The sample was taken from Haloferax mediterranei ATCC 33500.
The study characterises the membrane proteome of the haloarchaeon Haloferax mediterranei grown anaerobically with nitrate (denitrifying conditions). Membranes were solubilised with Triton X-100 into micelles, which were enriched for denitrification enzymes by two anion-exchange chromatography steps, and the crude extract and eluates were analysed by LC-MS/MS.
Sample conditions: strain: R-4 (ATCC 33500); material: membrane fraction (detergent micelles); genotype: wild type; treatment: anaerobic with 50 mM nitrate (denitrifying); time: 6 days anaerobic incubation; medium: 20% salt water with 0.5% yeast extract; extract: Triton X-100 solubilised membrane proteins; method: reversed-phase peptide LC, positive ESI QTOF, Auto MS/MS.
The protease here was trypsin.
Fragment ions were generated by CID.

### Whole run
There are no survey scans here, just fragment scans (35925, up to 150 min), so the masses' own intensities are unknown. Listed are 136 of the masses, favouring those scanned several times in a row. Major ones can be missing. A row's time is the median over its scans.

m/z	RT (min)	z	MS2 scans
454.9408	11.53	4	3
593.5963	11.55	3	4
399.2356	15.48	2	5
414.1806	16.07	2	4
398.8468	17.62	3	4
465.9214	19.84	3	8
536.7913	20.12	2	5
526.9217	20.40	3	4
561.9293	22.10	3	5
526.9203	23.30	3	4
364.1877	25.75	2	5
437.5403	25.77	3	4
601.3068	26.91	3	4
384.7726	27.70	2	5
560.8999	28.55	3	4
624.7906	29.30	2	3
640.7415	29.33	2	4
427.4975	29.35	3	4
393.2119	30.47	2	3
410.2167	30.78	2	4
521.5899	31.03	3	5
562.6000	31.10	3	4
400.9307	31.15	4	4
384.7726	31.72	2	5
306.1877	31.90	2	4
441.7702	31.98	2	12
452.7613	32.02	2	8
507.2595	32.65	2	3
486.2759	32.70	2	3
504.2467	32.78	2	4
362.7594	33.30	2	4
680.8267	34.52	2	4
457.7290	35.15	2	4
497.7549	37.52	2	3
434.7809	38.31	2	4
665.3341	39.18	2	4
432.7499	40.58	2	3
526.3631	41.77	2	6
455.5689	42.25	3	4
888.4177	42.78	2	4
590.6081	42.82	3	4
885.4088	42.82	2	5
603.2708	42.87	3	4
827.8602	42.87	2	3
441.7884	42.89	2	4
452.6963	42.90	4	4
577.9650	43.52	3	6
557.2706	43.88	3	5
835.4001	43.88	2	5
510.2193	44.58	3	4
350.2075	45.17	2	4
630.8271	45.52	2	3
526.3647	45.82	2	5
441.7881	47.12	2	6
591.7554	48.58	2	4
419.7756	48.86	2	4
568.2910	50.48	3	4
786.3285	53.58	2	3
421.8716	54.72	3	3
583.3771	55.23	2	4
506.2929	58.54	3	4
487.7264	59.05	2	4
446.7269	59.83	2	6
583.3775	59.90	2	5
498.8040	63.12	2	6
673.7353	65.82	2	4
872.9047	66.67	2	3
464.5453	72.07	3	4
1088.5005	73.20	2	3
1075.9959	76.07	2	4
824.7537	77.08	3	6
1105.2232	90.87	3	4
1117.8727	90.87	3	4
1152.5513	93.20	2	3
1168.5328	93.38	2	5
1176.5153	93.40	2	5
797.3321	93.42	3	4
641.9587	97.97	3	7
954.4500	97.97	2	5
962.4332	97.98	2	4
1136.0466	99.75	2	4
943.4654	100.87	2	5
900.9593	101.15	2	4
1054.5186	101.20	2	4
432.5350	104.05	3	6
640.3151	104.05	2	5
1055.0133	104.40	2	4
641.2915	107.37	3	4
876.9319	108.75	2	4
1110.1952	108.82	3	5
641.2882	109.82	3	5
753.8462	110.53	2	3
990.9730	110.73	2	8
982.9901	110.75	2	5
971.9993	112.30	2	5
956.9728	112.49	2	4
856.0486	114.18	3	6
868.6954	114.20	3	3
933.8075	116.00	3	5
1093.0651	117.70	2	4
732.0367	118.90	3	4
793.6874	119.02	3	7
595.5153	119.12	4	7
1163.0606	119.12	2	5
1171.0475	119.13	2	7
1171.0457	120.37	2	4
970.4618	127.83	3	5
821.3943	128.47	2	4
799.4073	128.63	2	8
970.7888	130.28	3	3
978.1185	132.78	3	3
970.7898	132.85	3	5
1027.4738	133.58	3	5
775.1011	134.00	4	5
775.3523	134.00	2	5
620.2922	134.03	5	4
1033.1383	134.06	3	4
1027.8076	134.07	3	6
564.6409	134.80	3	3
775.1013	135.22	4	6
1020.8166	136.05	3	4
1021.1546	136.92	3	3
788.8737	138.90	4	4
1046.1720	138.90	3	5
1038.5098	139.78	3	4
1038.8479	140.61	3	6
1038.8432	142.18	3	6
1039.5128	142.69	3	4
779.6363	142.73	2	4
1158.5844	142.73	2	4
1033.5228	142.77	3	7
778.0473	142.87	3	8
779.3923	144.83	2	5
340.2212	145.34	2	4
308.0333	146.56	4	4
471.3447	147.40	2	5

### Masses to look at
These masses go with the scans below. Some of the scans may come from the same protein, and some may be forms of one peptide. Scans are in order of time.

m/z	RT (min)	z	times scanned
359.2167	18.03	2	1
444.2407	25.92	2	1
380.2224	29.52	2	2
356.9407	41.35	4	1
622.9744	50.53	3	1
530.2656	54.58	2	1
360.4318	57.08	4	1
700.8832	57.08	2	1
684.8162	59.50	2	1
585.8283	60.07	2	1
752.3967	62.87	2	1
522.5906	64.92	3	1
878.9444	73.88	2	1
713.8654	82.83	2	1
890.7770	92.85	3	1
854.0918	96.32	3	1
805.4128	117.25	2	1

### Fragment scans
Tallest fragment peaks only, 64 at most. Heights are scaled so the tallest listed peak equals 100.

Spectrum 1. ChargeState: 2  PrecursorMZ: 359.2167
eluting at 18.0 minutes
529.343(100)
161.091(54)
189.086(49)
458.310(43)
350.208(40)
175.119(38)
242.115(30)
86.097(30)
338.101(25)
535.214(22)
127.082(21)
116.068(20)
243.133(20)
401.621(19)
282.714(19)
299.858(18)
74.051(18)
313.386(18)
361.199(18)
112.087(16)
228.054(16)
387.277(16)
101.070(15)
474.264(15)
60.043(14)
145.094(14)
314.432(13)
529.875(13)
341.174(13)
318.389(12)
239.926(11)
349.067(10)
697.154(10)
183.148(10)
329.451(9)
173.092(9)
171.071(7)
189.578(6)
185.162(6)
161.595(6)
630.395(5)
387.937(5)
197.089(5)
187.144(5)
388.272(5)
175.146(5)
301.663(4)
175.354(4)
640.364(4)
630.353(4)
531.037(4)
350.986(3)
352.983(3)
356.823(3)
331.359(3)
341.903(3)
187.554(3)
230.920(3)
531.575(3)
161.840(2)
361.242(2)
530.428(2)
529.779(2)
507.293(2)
Explained peaks: 60.043 (imm. S) | 86.097 (imm. L/I) | 112.087 (imm. R-17) | 161.091 (a(2)) | 173.092 (internal-TA) | 175.119 (y(1)) | 189.086 (b(2)) | 242.115 (b(3)-18) | 350.208 (precursor-18^2) | 387.277 (y(3)) | 458.310 (y(4)) | 529.343 (y(5)) | 630.395 (y(6))
Ranking: {"STAALVR": "80%"}
From: tRNA (pseudouridine(54)-N(1))-methyltransferase (trmY, I3R6B4), if the peptide is right

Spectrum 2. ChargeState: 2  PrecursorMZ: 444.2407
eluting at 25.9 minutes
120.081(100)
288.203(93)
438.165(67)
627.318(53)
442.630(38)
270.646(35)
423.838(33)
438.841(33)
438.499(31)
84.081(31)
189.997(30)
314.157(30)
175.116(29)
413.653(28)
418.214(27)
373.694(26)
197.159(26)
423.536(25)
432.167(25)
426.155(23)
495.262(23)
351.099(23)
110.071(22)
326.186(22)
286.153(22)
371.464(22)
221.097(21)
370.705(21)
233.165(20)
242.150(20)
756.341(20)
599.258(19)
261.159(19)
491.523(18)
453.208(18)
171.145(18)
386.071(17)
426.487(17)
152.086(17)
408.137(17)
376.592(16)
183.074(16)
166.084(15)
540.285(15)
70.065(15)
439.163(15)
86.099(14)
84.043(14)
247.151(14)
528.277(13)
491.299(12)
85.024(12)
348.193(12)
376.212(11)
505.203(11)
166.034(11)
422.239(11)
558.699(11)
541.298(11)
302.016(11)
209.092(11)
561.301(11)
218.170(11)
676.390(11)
Explained peaks: 110.071 (imm. H) | 120.081 (imm. F) | 175.116 (y(1)) | 233.165 (a(2)) | 261.159 (b(2)) | 270.646 (y(4)^2) | 288.203 (y(2)) | 348.193 (b(3)) | 370.705 (y(6)^2) | 453.208 (internal-LSHD) | 540.285 (y(4)) | 627.318 (y(5))
Ranking: {"FLSHDIR": "95%"}
From: tRNA (pseudouridine(54)-N(1))-methyltransferase (trmY, I3R6B4)

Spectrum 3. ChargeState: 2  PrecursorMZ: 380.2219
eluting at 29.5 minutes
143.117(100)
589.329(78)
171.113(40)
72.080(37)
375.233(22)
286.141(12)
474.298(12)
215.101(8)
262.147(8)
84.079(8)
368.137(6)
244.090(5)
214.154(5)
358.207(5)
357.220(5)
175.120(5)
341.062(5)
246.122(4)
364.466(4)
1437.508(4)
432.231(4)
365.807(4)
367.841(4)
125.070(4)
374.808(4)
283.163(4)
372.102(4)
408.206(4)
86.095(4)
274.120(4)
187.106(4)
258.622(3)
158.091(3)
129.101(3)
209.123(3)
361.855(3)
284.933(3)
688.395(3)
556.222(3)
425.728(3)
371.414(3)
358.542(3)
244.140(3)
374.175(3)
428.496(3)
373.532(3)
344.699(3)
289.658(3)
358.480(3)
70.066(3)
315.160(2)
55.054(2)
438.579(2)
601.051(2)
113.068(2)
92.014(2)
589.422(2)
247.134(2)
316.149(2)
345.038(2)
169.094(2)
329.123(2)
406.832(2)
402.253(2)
Explained peaks: 72.080 (imm. V) | 86.095 (imm. L/I) | 143.117 (a(2)) | 158.091 (y(1)-17) | 171.113 (b(2)) | 175.120 (y(1)) | 187.106 (internal-VD-28) | 215.101 (internal-VD) | 244.140 (y(2)-18) | 262.147 (y(2)) | 286.141 (b(3)) | 344.699 (y(6)^2) | 357.220 (y(3)-18) | 358.207 (y(3)-17) | 375.233 (y(3)) | 474.298 (y(4)) | 589.329 (y(5)) | 688.395 (y(6))
Ranking: {"AVDVLSR": "99%"}
From: AP-endonuclease/AP-lyase / DNA-(Apurinic or apyrimidinic site) lyase (HFX_2720, I3R838)

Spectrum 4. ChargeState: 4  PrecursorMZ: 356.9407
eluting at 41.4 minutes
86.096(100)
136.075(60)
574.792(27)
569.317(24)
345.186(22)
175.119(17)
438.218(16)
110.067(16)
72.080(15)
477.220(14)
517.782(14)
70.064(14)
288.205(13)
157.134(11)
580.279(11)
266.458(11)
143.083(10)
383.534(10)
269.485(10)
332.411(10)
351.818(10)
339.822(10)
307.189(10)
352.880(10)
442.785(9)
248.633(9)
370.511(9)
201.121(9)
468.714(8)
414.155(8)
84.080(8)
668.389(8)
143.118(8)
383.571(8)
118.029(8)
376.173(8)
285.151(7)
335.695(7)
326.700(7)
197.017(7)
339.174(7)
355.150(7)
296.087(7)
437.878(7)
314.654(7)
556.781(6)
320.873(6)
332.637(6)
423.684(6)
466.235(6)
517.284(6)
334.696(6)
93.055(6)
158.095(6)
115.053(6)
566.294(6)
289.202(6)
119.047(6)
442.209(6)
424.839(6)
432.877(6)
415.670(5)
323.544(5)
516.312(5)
Explained peaks: 72.080 (imm. V) | 86.096 (imm. L/I) | 136.075 (imm. Y) | 158.095 (y(1)-17) | 175.119 (y(1)) | 288.205 (y(2)) | 334.696 (y(6)^2) | 345.186 (y(9)^3) | 383.534 (y(10)^3) | 437.878 (y(11)^3) | 517.284 (y(9)^2) | 569.317 (y(5)) | 574.792 (y(10)^2) | 668.389 (y(6))
Ranking: {"IYDDIHVSGHLR": "99%"}
From: Ribonuclease J (rnj, I3R851)

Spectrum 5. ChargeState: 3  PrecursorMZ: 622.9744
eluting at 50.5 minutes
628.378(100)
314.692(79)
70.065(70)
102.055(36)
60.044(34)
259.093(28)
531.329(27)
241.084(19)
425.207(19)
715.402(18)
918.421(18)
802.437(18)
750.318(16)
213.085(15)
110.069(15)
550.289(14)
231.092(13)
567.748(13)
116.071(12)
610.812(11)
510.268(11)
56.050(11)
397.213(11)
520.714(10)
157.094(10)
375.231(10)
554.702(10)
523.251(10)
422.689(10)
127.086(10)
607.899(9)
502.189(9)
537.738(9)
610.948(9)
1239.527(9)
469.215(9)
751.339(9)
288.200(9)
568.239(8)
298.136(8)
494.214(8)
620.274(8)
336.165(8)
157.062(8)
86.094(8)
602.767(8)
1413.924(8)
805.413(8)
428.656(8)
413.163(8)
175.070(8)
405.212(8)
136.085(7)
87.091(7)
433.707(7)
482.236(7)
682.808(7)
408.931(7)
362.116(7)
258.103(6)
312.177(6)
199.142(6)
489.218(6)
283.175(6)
Explained peaks: 60.044 (imm. S) | 70.065 (imm. P) | 86.094 (imm. L/I) | 102.055 (a(1)) | 110.069 (imm. H) | 157.062 (internal-SS-18) | 175.070 (internal-SS) | 241.084 (b(2)-18) | 259.093 (b(2)) | 288.200 (y(2)) | 314.692 (y(6)^2) | 375.231 (y(3)) | 425.207 (b(4)-18) | 531.329 (y(5)) | 550.289 (y(11)^2) | 567.748 (b(11)-18^2) | 620.274 (b(12)^2) | 628.378 (y(6)) | 715.402 (y(7)) | 750.318 (b(7)-18) | 802.437 (y(8)) | 918.421 (b(9)-18) | 1239.527 (b(12))
Ranking: {"EEAIGHMPAESSPGVSIR": "90%"}
From: tRNA (pseudouridine(54)-N(1))-methyltransferase (trmY, I3R6B4)

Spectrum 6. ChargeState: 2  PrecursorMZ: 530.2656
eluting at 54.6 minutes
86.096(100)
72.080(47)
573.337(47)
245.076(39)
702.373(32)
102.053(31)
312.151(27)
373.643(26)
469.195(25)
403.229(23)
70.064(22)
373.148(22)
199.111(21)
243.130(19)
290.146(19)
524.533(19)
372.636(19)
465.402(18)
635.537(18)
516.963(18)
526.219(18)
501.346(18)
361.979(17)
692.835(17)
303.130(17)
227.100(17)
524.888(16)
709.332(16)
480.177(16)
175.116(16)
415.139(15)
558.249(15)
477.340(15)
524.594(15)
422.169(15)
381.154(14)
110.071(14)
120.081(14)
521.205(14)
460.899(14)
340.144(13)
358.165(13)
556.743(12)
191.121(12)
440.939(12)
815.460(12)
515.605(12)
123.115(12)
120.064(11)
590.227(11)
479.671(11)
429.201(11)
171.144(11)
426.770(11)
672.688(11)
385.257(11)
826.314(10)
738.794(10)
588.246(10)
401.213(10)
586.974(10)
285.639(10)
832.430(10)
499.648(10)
Explained peaks: 72.080 (imm. V) | 86.096 (imm. L/I) | 102.053 (a(1)) | 175.116 (y(1)) | 245.076 (b(2)) | 290.146 (y(2)) | 340.144 (b(3)-18) | 358.165 (b(3)) | 403.229 (y(3)) | 429.201 (internal-DIEA) | 469.195 (b(4)-18) | 558.249 (b(5)) | 573.337 (y(5)) | 702.373 (y(6)) | 815.460 (y(7))
Ranking: {"EDIEAVLDR": "90%"}
From: Aspartate carbamoyltransferase (pyrB, I3R4R6)

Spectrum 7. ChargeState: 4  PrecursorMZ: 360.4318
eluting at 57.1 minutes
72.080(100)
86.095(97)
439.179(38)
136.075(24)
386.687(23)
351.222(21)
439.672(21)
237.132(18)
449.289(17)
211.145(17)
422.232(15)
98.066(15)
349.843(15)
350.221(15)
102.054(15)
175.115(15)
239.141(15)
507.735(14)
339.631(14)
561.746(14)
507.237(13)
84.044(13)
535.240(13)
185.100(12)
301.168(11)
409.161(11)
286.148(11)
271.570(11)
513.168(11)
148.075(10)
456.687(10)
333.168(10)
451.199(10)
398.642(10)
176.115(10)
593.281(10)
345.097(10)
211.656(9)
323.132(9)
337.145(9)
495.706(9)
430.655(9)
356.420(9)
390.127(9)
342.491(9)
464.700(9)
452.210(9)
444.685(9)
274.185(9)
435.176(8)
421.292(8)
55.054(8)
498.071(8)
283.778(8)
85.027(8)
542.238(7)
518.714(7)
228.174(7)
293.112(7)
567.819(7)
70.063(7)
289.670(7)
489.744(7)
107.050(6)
Explained peaks: 72.080 (imm. V) | 84.044 (imm. E-18) | 86.095 (imm. L/I) | 102.054 (imm. E) | 136.075 (imm. Y) | 237.132 (b(2)) | 274.185 (y(2)) | 350.221 (b(3)) | 386.687 (b(7)^2) | 421.292 (a(4)) | 430.655 (y(7)-17^2) | 439.179 (y(7)^2) | 449.289 (b(4)) | 495.706 (y(8)^2) | 593.281 (y(10)-17^2)
Ranking: {"VHLVLGDEYTVR + a calcium ion in place of two protons (+37.947 Da) (site open)": "90%"}
From: tRNA (pseudouridine(54)-N(1))-methyltransferase (trmY, I3R6B4)

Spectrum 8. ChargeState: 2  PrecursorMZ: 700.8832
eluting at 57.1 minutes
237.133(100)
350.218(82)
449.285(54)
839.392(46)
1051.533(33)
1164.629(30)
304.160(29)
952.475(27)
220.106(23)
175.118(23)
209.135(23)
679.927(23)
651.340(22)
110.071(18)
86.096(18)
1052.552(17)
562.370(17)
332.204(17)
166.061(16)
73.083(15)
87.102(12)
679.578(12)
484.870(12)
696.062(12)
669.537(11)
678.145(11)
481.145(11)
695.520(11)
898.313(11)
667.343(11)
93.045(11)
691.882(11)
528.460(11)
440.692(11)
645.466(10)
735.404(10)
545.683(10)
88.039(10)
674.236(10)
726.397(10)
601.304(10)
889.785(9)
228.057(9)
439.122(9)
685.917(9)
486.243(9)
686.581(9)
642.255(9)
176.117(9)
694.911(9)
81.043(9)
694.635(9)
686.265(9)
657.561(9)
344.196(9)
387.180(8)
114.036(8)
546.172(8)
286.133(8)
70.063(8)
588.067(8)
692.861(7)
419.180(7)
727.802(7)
Against scan 7, the neutral mass is about 37.95 Da lighter. Recurring here: that scan's b(2), b(3) and b(4).
Explained peaks: 86.096 (imm. L/I) | 88.039 (imm. D) | 110.071 (imm. H) | 175.118 (y(1)) | 237.133 (b(2)) | 332.204 (b(3)-18) | 350.218 (b(3)) | 449.285 (b(4)) | 562.370 (b(5)) | 651.340 (y(11)^2) | 667.343 (y(5)) | 691.882 (precursor-18^2) | 839.392 (y(7)) | 952.475 (y(8)) | 1051.533 (y(9)) | 1164.629 (y(10))
Ranking: {"VHLVLGDEYTVR": "99%"}
From: tRNA (pseudouridine(54)-N(1))-methyltransferase (trmY, I3R6B4)

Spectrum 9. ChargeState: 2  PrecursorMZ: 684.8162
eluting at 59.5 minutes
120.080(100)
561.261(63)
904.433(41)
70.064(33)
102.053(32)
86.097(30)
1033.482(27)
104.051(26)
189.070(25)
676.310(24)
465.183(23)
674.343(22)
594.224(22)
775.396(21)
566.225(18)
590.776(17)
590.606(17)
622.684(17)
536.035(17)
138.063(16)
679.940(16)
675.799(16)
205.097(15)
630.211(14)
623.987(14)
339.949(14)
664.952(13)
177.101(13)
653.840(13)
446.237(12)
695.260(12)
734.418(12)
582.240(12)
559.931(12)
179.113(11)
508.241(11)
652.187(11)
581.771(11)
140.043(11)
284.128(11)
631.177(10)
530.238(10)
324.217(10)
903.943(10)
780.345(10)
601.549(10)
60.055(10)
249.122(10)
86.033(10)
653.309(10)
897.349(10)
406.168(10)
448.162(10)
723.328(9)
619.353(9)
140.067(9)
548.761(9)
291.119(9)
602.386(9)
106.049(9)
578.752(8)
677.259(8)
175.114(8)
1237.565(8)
Explained peaks: 86.097 (imm. L/I) | 104.051 (imm. M) | 120.080 (imm. F) | 177.101 (internal-GF-28) | 189.070 (b(2)) | 205.097 (internal-GF) | 446.237 (y(4)) | 465.183 (b(4)) | 508.241 (y(9)-18^2) | 561.261 (y(5)) | 566.225 (a(5)) | 581.771 (y(10)-18^2) | 590.776 (y(10)^2) | 594.224 (b(5)) | 674.343 (y(6)) | 675.799 (precursor-18^2) | 677.259 (b(6)-18) | 695.260 (b(6)) | 775.396 (y(7)) | 904.433 (y(8)) | 1033.482 (y(9)) | 1237.565 (y(11))
Ranking: {"MGFEETLDEAAR": "90%"}
From: tRNA (pseudouridine(54)-N(1))-methyltransferase (trmY, I3R6B4)

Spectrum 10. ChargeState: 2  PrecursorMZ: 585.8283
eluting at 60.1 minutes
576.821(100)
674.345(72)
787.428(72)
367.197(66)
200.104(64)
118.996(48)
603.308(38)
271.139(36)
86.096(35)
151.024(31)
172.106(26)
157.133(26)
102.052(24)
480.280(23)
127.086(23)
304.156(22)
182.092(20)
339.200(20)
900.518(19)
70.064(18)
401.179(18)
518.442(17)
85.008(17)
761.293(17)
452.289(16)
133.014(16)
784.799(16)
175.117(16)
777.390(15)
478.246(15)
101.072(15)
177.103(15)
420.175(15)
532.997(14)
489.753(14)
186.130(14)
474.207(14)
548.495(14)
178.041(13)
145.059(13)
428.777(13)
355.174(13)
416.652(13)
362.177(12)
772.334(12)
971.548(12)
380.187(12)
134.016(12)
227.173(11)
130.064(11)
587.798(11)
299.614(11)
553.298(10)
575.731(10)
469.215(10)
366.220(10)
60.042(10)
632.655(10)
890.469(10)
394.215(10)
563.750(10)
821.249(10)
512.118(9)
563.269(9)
Explained peaks: 86.096 (imm. L/I) | 101.072 (a(1)) | 172.106 (a(2)) | 175.117 (y(1)) | 182.092 (b(2)-18) | 200.104 (b(2)) | 227.173 (internal-LL) | 271.139 (b(3)) | 304.156 (y(2)) | 366.220 (b(4)-18) | 367.197 (b(4)-17) | 394.215 (y(7)^2) | 480.280 (b(5)-17) | 576.821 (precursor-18^2) | 603.308 (y(5)) | 674.345 (y(6)) | 787.428 (y(7)) | 900.518 (y(8)) | 971.548 (y(9))
Ranking: {"QAALLAAVEER": "99%"}
From: AP-endonuclease/AP-lyase / DNA-(Apurinic or apyrimidinic site) lyase (HFX_2720, I3R838)

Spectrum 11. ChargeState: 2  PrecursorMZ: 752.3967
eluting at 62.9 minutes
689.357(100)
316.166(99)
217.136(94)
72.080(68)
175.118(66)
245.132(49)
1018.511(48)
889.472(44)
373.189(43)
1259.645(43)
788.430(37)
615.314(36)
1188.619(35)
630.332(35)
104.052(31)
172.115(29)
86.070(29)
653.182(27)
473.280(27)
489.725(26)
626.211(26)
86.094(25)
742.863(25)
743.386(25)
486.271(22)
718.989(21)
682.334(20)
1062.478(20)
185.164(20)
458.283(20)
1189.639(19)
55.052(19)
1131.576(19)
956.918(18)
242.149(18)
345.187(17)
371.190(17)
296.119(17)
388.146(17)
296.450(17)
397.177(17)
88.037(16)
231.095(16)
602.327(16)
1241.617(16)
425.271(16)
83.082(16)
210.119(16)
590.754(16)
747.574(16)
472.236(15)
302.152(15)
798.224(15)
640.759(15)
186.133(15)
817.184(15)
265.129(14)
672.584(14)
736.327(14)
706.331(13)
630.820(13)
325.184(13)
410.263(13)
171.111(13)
Explained peaks: 72.080 (imm. V) | 86.094 (imm. L/I) | 104.052 (imm. M) | 171.111 (internal-GL) | 175.118 (y(1)) | 217.136 (a(2)) | 231.095 (internal-ET) | 242.149 (internal-QI) | 245.132 (b(2)) | 316.166 (b(3)) | 371.190 (internal-AGLE) | 373.189 (b(4)) | 473.280 (y(4)) | 486.271 (b(5)) | 602.327 (y(5)) | 615.314 (b(6)) | 630.332 (y(12)^2) | 689.357 (y(6)) | 743.386 (precursor-18^2) | 788.430 (y(7)) | 889.472 (y(8)) | 1018.511 (y(9)) | 1188.619 (y(11)) | 1259.645 (y(12))
Ranking: {"MIAGLETVSEGQIR": "99%"}
From: ABC-type D-xylose/L-arabinose transporter (ugpC3, I3R8K3)

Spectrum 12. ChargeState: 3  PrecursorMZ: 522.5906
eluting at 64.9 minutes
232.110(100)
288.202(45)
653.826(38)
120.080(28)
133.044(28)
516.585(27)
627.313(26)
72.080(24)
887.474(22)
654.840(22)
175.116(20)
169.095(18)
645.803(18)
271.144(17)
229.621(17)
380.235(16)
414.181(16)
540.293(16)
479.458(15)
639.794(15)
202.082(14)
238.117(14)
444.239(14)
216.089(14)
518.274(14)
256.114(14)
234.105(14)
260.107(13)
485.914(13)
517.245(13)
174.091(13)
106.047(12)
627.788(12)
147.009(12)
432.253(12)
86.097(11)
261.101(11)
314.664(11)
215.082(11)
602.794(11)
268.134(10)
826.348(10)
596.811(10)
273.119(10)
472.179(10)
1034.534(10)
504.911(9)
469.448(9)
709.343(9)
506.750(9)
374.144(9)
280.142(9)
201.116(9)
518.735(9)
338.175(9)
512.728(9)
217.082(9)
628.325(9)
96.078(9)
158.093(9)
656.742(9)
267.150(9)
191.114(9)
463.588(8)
Against scan 2, the neutral mass is about 678.28 Da heavier. The peaks in common include scan 2's y(1), y(2), y(4) and y(5).
Explained peaks: 72.080 (imm. V) | 86.097 (imm. L/I) | 120.080 (imm. F) | 133.044 (a(1)) | 158.093 (y(1)-17) | 175.116 (y(1)) | 202.082 (internal-NS) | 232.110 (a(2)) | 260.107 (b(2)) | 273.119 (internal-NSA) | 288.202 (y(2)) | 374.144 (b(3)) | 444.239 (y(7)^2) | 516.585 (precursor-18^3) | 540.293 (y(4)) | 596.811 (y(10)^2) | 627.313 (y(5)) | 639.794 (b(11)^2) | 653.826 (y(11)^2) | 826.348 (b(7)) | 887.474 (y(7)) | 1034.534 (y(8))
Ranking: {"C[Carbamidomethyl]VNSAFFLSHDIR": "99%"}
From: tRNA (pseudouridine(54)-N(1))-methyltransferase (trmY, I3R6B4)

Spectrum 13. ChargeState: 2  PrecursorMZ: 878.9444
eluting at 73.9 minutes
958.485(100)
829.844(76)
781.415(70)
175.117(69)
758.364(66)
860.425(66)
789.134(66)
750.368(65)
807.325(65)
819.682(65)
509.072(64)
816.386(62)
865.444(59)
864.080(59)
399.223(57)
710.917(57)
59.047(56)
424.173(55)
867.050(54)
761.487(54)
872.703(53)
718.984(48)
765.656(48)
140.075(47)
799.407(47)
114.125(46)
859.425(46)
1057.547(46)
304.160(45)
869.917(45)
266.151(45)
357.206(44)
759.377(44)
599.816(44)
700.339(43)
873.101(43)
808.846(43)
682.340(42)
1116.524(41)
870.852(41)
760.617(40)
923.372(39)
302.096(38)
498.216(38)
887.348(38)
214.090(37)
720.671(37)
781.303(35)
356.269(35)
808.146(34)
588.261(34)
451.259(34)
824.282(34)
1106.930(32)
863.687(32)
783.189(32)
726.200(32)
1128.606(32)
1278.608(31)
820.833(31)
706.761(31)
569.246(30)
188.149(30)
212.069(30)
Explained peaks: 175.117 (y(1)) | 302.096 (internal-EGD) | 304.160 (y(2)) | 399.223 (internal-DIAV) | 498.216 (b(5)-18) | 682.340 (b(7)-18) | 700.339 (b(7)) | 758.364 (y(6)) | 781.415 (b(8)-18) | 799.407 (b(8)) | 859.425 (y(7)) | 958.485 (y(8)) | 1057.547 (y(9)) | 1128.606 (y(10))
Ranking: {"TLEGDIAVVTPEDIER": "90%"}
From: 2-keto-3-deoxygluconate kinase (kdgK1, I3R1Y9)

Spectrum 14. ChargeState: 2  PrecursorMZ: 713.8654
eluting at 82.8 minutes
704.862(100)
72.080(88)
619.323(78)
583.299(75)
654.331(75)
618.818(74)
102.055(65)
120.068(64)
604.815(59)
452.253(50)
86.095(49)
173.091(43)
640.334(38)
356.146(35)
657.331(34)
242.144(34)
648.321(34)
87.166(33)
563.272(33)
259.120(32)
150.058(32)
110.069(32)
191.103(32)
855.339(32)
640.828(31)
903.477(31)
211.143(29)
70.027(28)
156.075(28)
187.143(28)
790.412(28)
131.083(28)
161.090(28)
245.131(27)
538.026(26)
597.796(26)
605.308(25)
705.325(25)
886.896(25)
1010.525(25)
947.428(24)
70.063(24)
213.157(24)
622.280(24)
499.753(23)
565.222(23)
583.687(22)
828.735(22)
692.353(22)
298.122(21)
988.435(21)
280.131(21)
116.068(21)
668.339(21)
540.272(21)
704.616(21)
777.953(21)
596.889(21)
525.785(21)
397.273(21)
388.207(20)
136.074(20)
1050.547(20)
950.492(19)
Explained peaks: 70.063 (imm. P) | 86.095 (imm. L/I) | 102.055 (y(1)-18) | 110.069 (imm. H) | 173.091 (y(2)-18) | 191.103 (y(2)) | 211.143 (b(2)) | 356.146 (internal-PEE) | 452.253 (b(8)^2) | 525.785 (b(9)^2) | 540.272 (b(5)) | 583.299 (b(10)^2) | 618.818 (b(11)^2) | 619.323 (b(11)^2 iso1) | 648.321 (y(12)-18^2) | 654.331 (b(12)^2) | 657.331 (y(12)^2) | 704.862 (precursor-18^2) | 790.412 (b(7)) | 903.477 (b(8)) | 1050.547 (b(9))
Ranking: {"LPEEAIHLFDAAT": "99%"}
From: ABC-type D-xylose/L-arabinose transporter (ugpC3, I3R8K3)

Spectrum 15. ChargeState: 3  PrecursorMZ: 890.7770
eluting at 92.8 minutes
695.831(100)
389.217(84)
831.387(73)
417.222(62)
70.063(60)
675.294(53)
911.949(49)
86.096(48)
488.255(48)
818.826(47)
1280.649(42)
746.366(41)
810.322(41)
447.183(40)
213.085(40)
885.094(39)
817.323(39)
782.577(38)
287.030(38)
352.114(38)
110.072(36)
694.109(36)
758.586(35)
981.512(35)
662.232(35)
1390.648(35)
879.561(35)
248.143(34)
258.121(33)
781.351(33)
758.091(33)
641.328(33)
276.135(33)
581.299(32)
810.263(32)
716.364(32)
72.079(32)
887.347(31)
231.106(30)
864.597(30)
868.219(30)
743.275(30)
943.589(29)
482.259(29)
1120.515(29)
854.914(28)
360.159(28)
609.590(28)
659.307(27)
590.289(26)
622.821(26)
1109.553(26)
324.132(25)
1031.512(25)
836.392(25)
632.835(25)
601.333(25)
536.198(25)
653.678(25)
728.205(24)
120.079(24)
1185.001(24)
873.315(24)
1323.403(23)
Explained peaks: 70.063 (imm. P) | 72.079 (imm. V) | 86.096 (imm. L/I) | 110.072 (imm. H) | 120.079 (imm. F) | 213.085 (internal-PD) | 248.143 (a(2)) | 258.121 (b(2)-18) | 276.135 (b(2)) | 389.217 (b(3)) | 417.222 (y(5)) | 447.183 (internal-PDFS) | 482.259 (b(9)-18^2) | 488.255 (y(6)) | 581.299 (b(11)-18^2) | 601.333 (y(7)) | 675.294 (internal-PDFSLD) | 695.831 (y(14)^2) | 716.364 (y(8)) | 746.366 (y(15)^2) | 831.387 (y(9)) | 836.392 (y(17)-18^2) | 854.914 (b(16)-18^2) | 885.094 (precursor-17^3) | 911.949 (b(17)-17^2) | 981.512 (b(9)) | 1031.512 (y(11)) | 1280.649 (b(12)) | 1390.648 (y(14))
Ranking: {"QFIVLGHDAPTTPDFSLDDIAGGAGR": "90%"}
From: tRNA (pseudouridine(54)-N(1))-methyltransferase (trmY, I3R6B4)

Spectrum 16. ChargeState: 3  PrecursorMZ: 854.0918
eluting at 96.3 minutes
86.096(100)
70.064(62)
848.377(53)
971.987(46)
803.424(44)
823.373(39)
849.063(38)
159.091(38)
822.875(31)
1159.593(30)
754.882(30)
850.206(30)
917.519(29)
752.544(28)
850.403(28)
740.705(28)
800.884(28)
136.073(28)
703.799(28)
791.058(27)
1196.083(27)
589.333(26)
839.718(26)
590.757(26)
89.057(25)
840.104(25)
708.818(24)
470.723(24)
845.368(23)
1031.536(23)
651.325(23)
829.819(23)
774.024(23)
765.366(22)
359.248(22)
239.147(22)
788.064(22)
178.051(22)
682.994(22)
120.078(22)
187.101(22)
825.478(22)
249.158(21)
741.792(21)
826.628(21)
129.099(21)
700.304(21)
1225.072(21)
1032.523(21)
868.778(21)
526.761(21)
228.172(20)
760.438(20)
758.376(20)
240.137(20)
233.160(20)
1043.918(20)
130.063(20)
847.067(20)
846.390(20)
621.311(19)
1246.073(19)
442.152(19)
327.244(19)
Explained peaks: 70.064 (imm. P) | 86.096 (imm. L/I) | 120.078 (imm. F) | 159.091 (imm. W) | 526.761 (b(10)^2) | 589.333 (y(5)) | 765.366 (b(13)^2) | 803.424 (y(7)) | 822.875 (b(14)^2) | 823.373 (b(14)^2 iso1) | 971.987 (y(16)^2) | 1031.536 (y(9)) | 1159.593 (y(10))
Ranking: {"IGANFDPSHLYWQDIDVTEAIR": "90%"}
From: AP-endonuclease/AP-lyase / DNA-(Apurinic or apyrimidinic site) lyase (HFX_2720, I3R838)

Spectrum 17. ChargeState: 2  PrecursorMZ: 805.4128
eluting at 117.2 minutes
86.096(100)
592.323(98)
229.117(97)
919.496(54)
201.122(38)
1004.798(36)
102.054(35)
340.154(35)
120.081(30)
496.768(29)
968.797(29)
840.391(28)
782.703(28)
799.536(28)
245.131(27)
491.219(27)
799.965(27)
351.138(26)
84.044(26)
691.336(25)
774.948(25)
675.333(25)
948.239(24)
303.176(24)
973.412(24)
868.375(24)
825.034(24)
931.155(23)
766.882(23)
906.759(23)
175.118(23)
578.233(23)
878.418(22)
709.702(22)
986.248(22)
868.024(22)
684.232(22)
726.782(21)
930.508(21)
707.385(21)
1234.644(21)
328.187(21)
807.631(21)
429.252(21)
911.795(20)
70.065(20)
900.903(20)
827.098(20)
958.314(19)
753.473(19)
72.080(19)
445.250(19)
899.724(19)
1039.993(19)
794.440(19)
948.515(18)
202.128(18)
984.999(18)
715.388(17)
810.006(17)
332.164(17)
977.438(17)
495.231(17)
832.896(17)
Explained peaks: 72.080 (imm. V) | 84.044 (imm. Q-17) | 86.096 (imm. L/I) | 120.081 (imm. F) | 175.118 (y(1)) | 201.122 (a(2)) | 229.117 (b(2)) | 303.176 (y(2)) | 328.187 (internal-IDV) | 445.250 (y(4)) | 491.219 (b(4)) | 592.323 (y(5)) | 691.336 (b(6)) | 919.496 (y(8)) | 1234.644 (y(11))
Ranking: {"DLFDSIDVLFAAQR": "99%"}
From: 2-keto-3-deoxygluconate kinase (kdgK1, I3R1Y9)

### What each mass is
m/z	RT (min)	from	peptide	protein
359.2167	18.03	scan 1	STAALVR (uncertain)	trmY, if the peptide is right
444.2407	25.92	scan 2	FLSHDIR	trmY
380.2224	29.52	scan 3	AVDVLSR	AP-endonuclease/AP-lyase / DNA-(Apurinic or apyrimidinic site) lyase (I3R838)
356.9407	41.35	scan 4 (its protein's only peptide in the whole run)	IYDDIHVSGHLR	rnj (rests on one peptide)
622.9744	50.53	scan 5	EEAIGHMPAESSPGVSIR	trmY
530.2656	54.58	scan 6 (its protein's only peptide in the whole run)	EDIEAVLDR	pyrB (rests on one peptide)
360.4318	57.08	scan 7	VHLVLGDEYTVR with a calcium ion in place of two protons (+37.947 Da); the site is not settled	trmY
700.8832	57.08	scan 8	VHLVLGDEYTVR	trmY
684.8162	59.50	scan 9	MGFEETLDEAAR	trmY
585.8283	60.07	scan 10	QAALLAAVEER	AP-endonuclease/AP-lyase / DNA-(Apurinic or apyrimidinic site) lyase (I3R838)
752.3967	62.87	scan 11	MIAGLETVSEGQIR	ugpC3
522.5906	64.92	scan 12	C[Carbamidomethyl]VNSAFFLSHDIR	trmY
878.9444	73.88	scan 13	TLEGDIAVVTPEDIER	kdgK1
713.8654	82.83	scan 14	LPEEAIHLFDAAT	ugpC3
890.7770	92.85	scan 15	QFIVLGHDAPTTPDFSLDDIAGGAGR	trmY
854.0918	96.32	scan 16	IGANFDPSHLYWQDIDVTEAIR	AP-endonuclease/AP-lyase / DNA-(Apurinic or apyrimidinic site) lyase (I3R838)
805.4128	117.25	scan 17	DLFDSIDVLFAAQR	kdgK1

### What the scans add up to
- Scans 2, 5, 7, 8, 9, 12 and 15: 6 peptides of tRNA (pseudouridine(54)-N(1))-methyltransferase (trmY, I3R6B4). These scans cover residues 3-28, 35-47, 52-63, 91-108 and 110-121 of its 198 residues. Scan 1 may belong here too.
- Scans 3, 10 and 16: 3 peptides of AP-endonuclease/AP-lyase / DNA-(Apurinic or apyrimidinic site) lyase (HFX_2720, I3R838). These scans cover residues 55-65, 191-212 and 302-308 of its 322 residues.
- Scans 11 and 14: 2 peptides of ABC-type D-xylose/L-arabinose transporter (ugpC3, I3R8K3). These scans cover residues 52-65 and 346-358 of its 379 residues.
- Scans 13 and 17: 2 peptides of 2-keto-3-deoxygluconate kinase (kdgK1, I3R1Y9). These scans cover residues 184-197 and 292-307 of its 318 residues.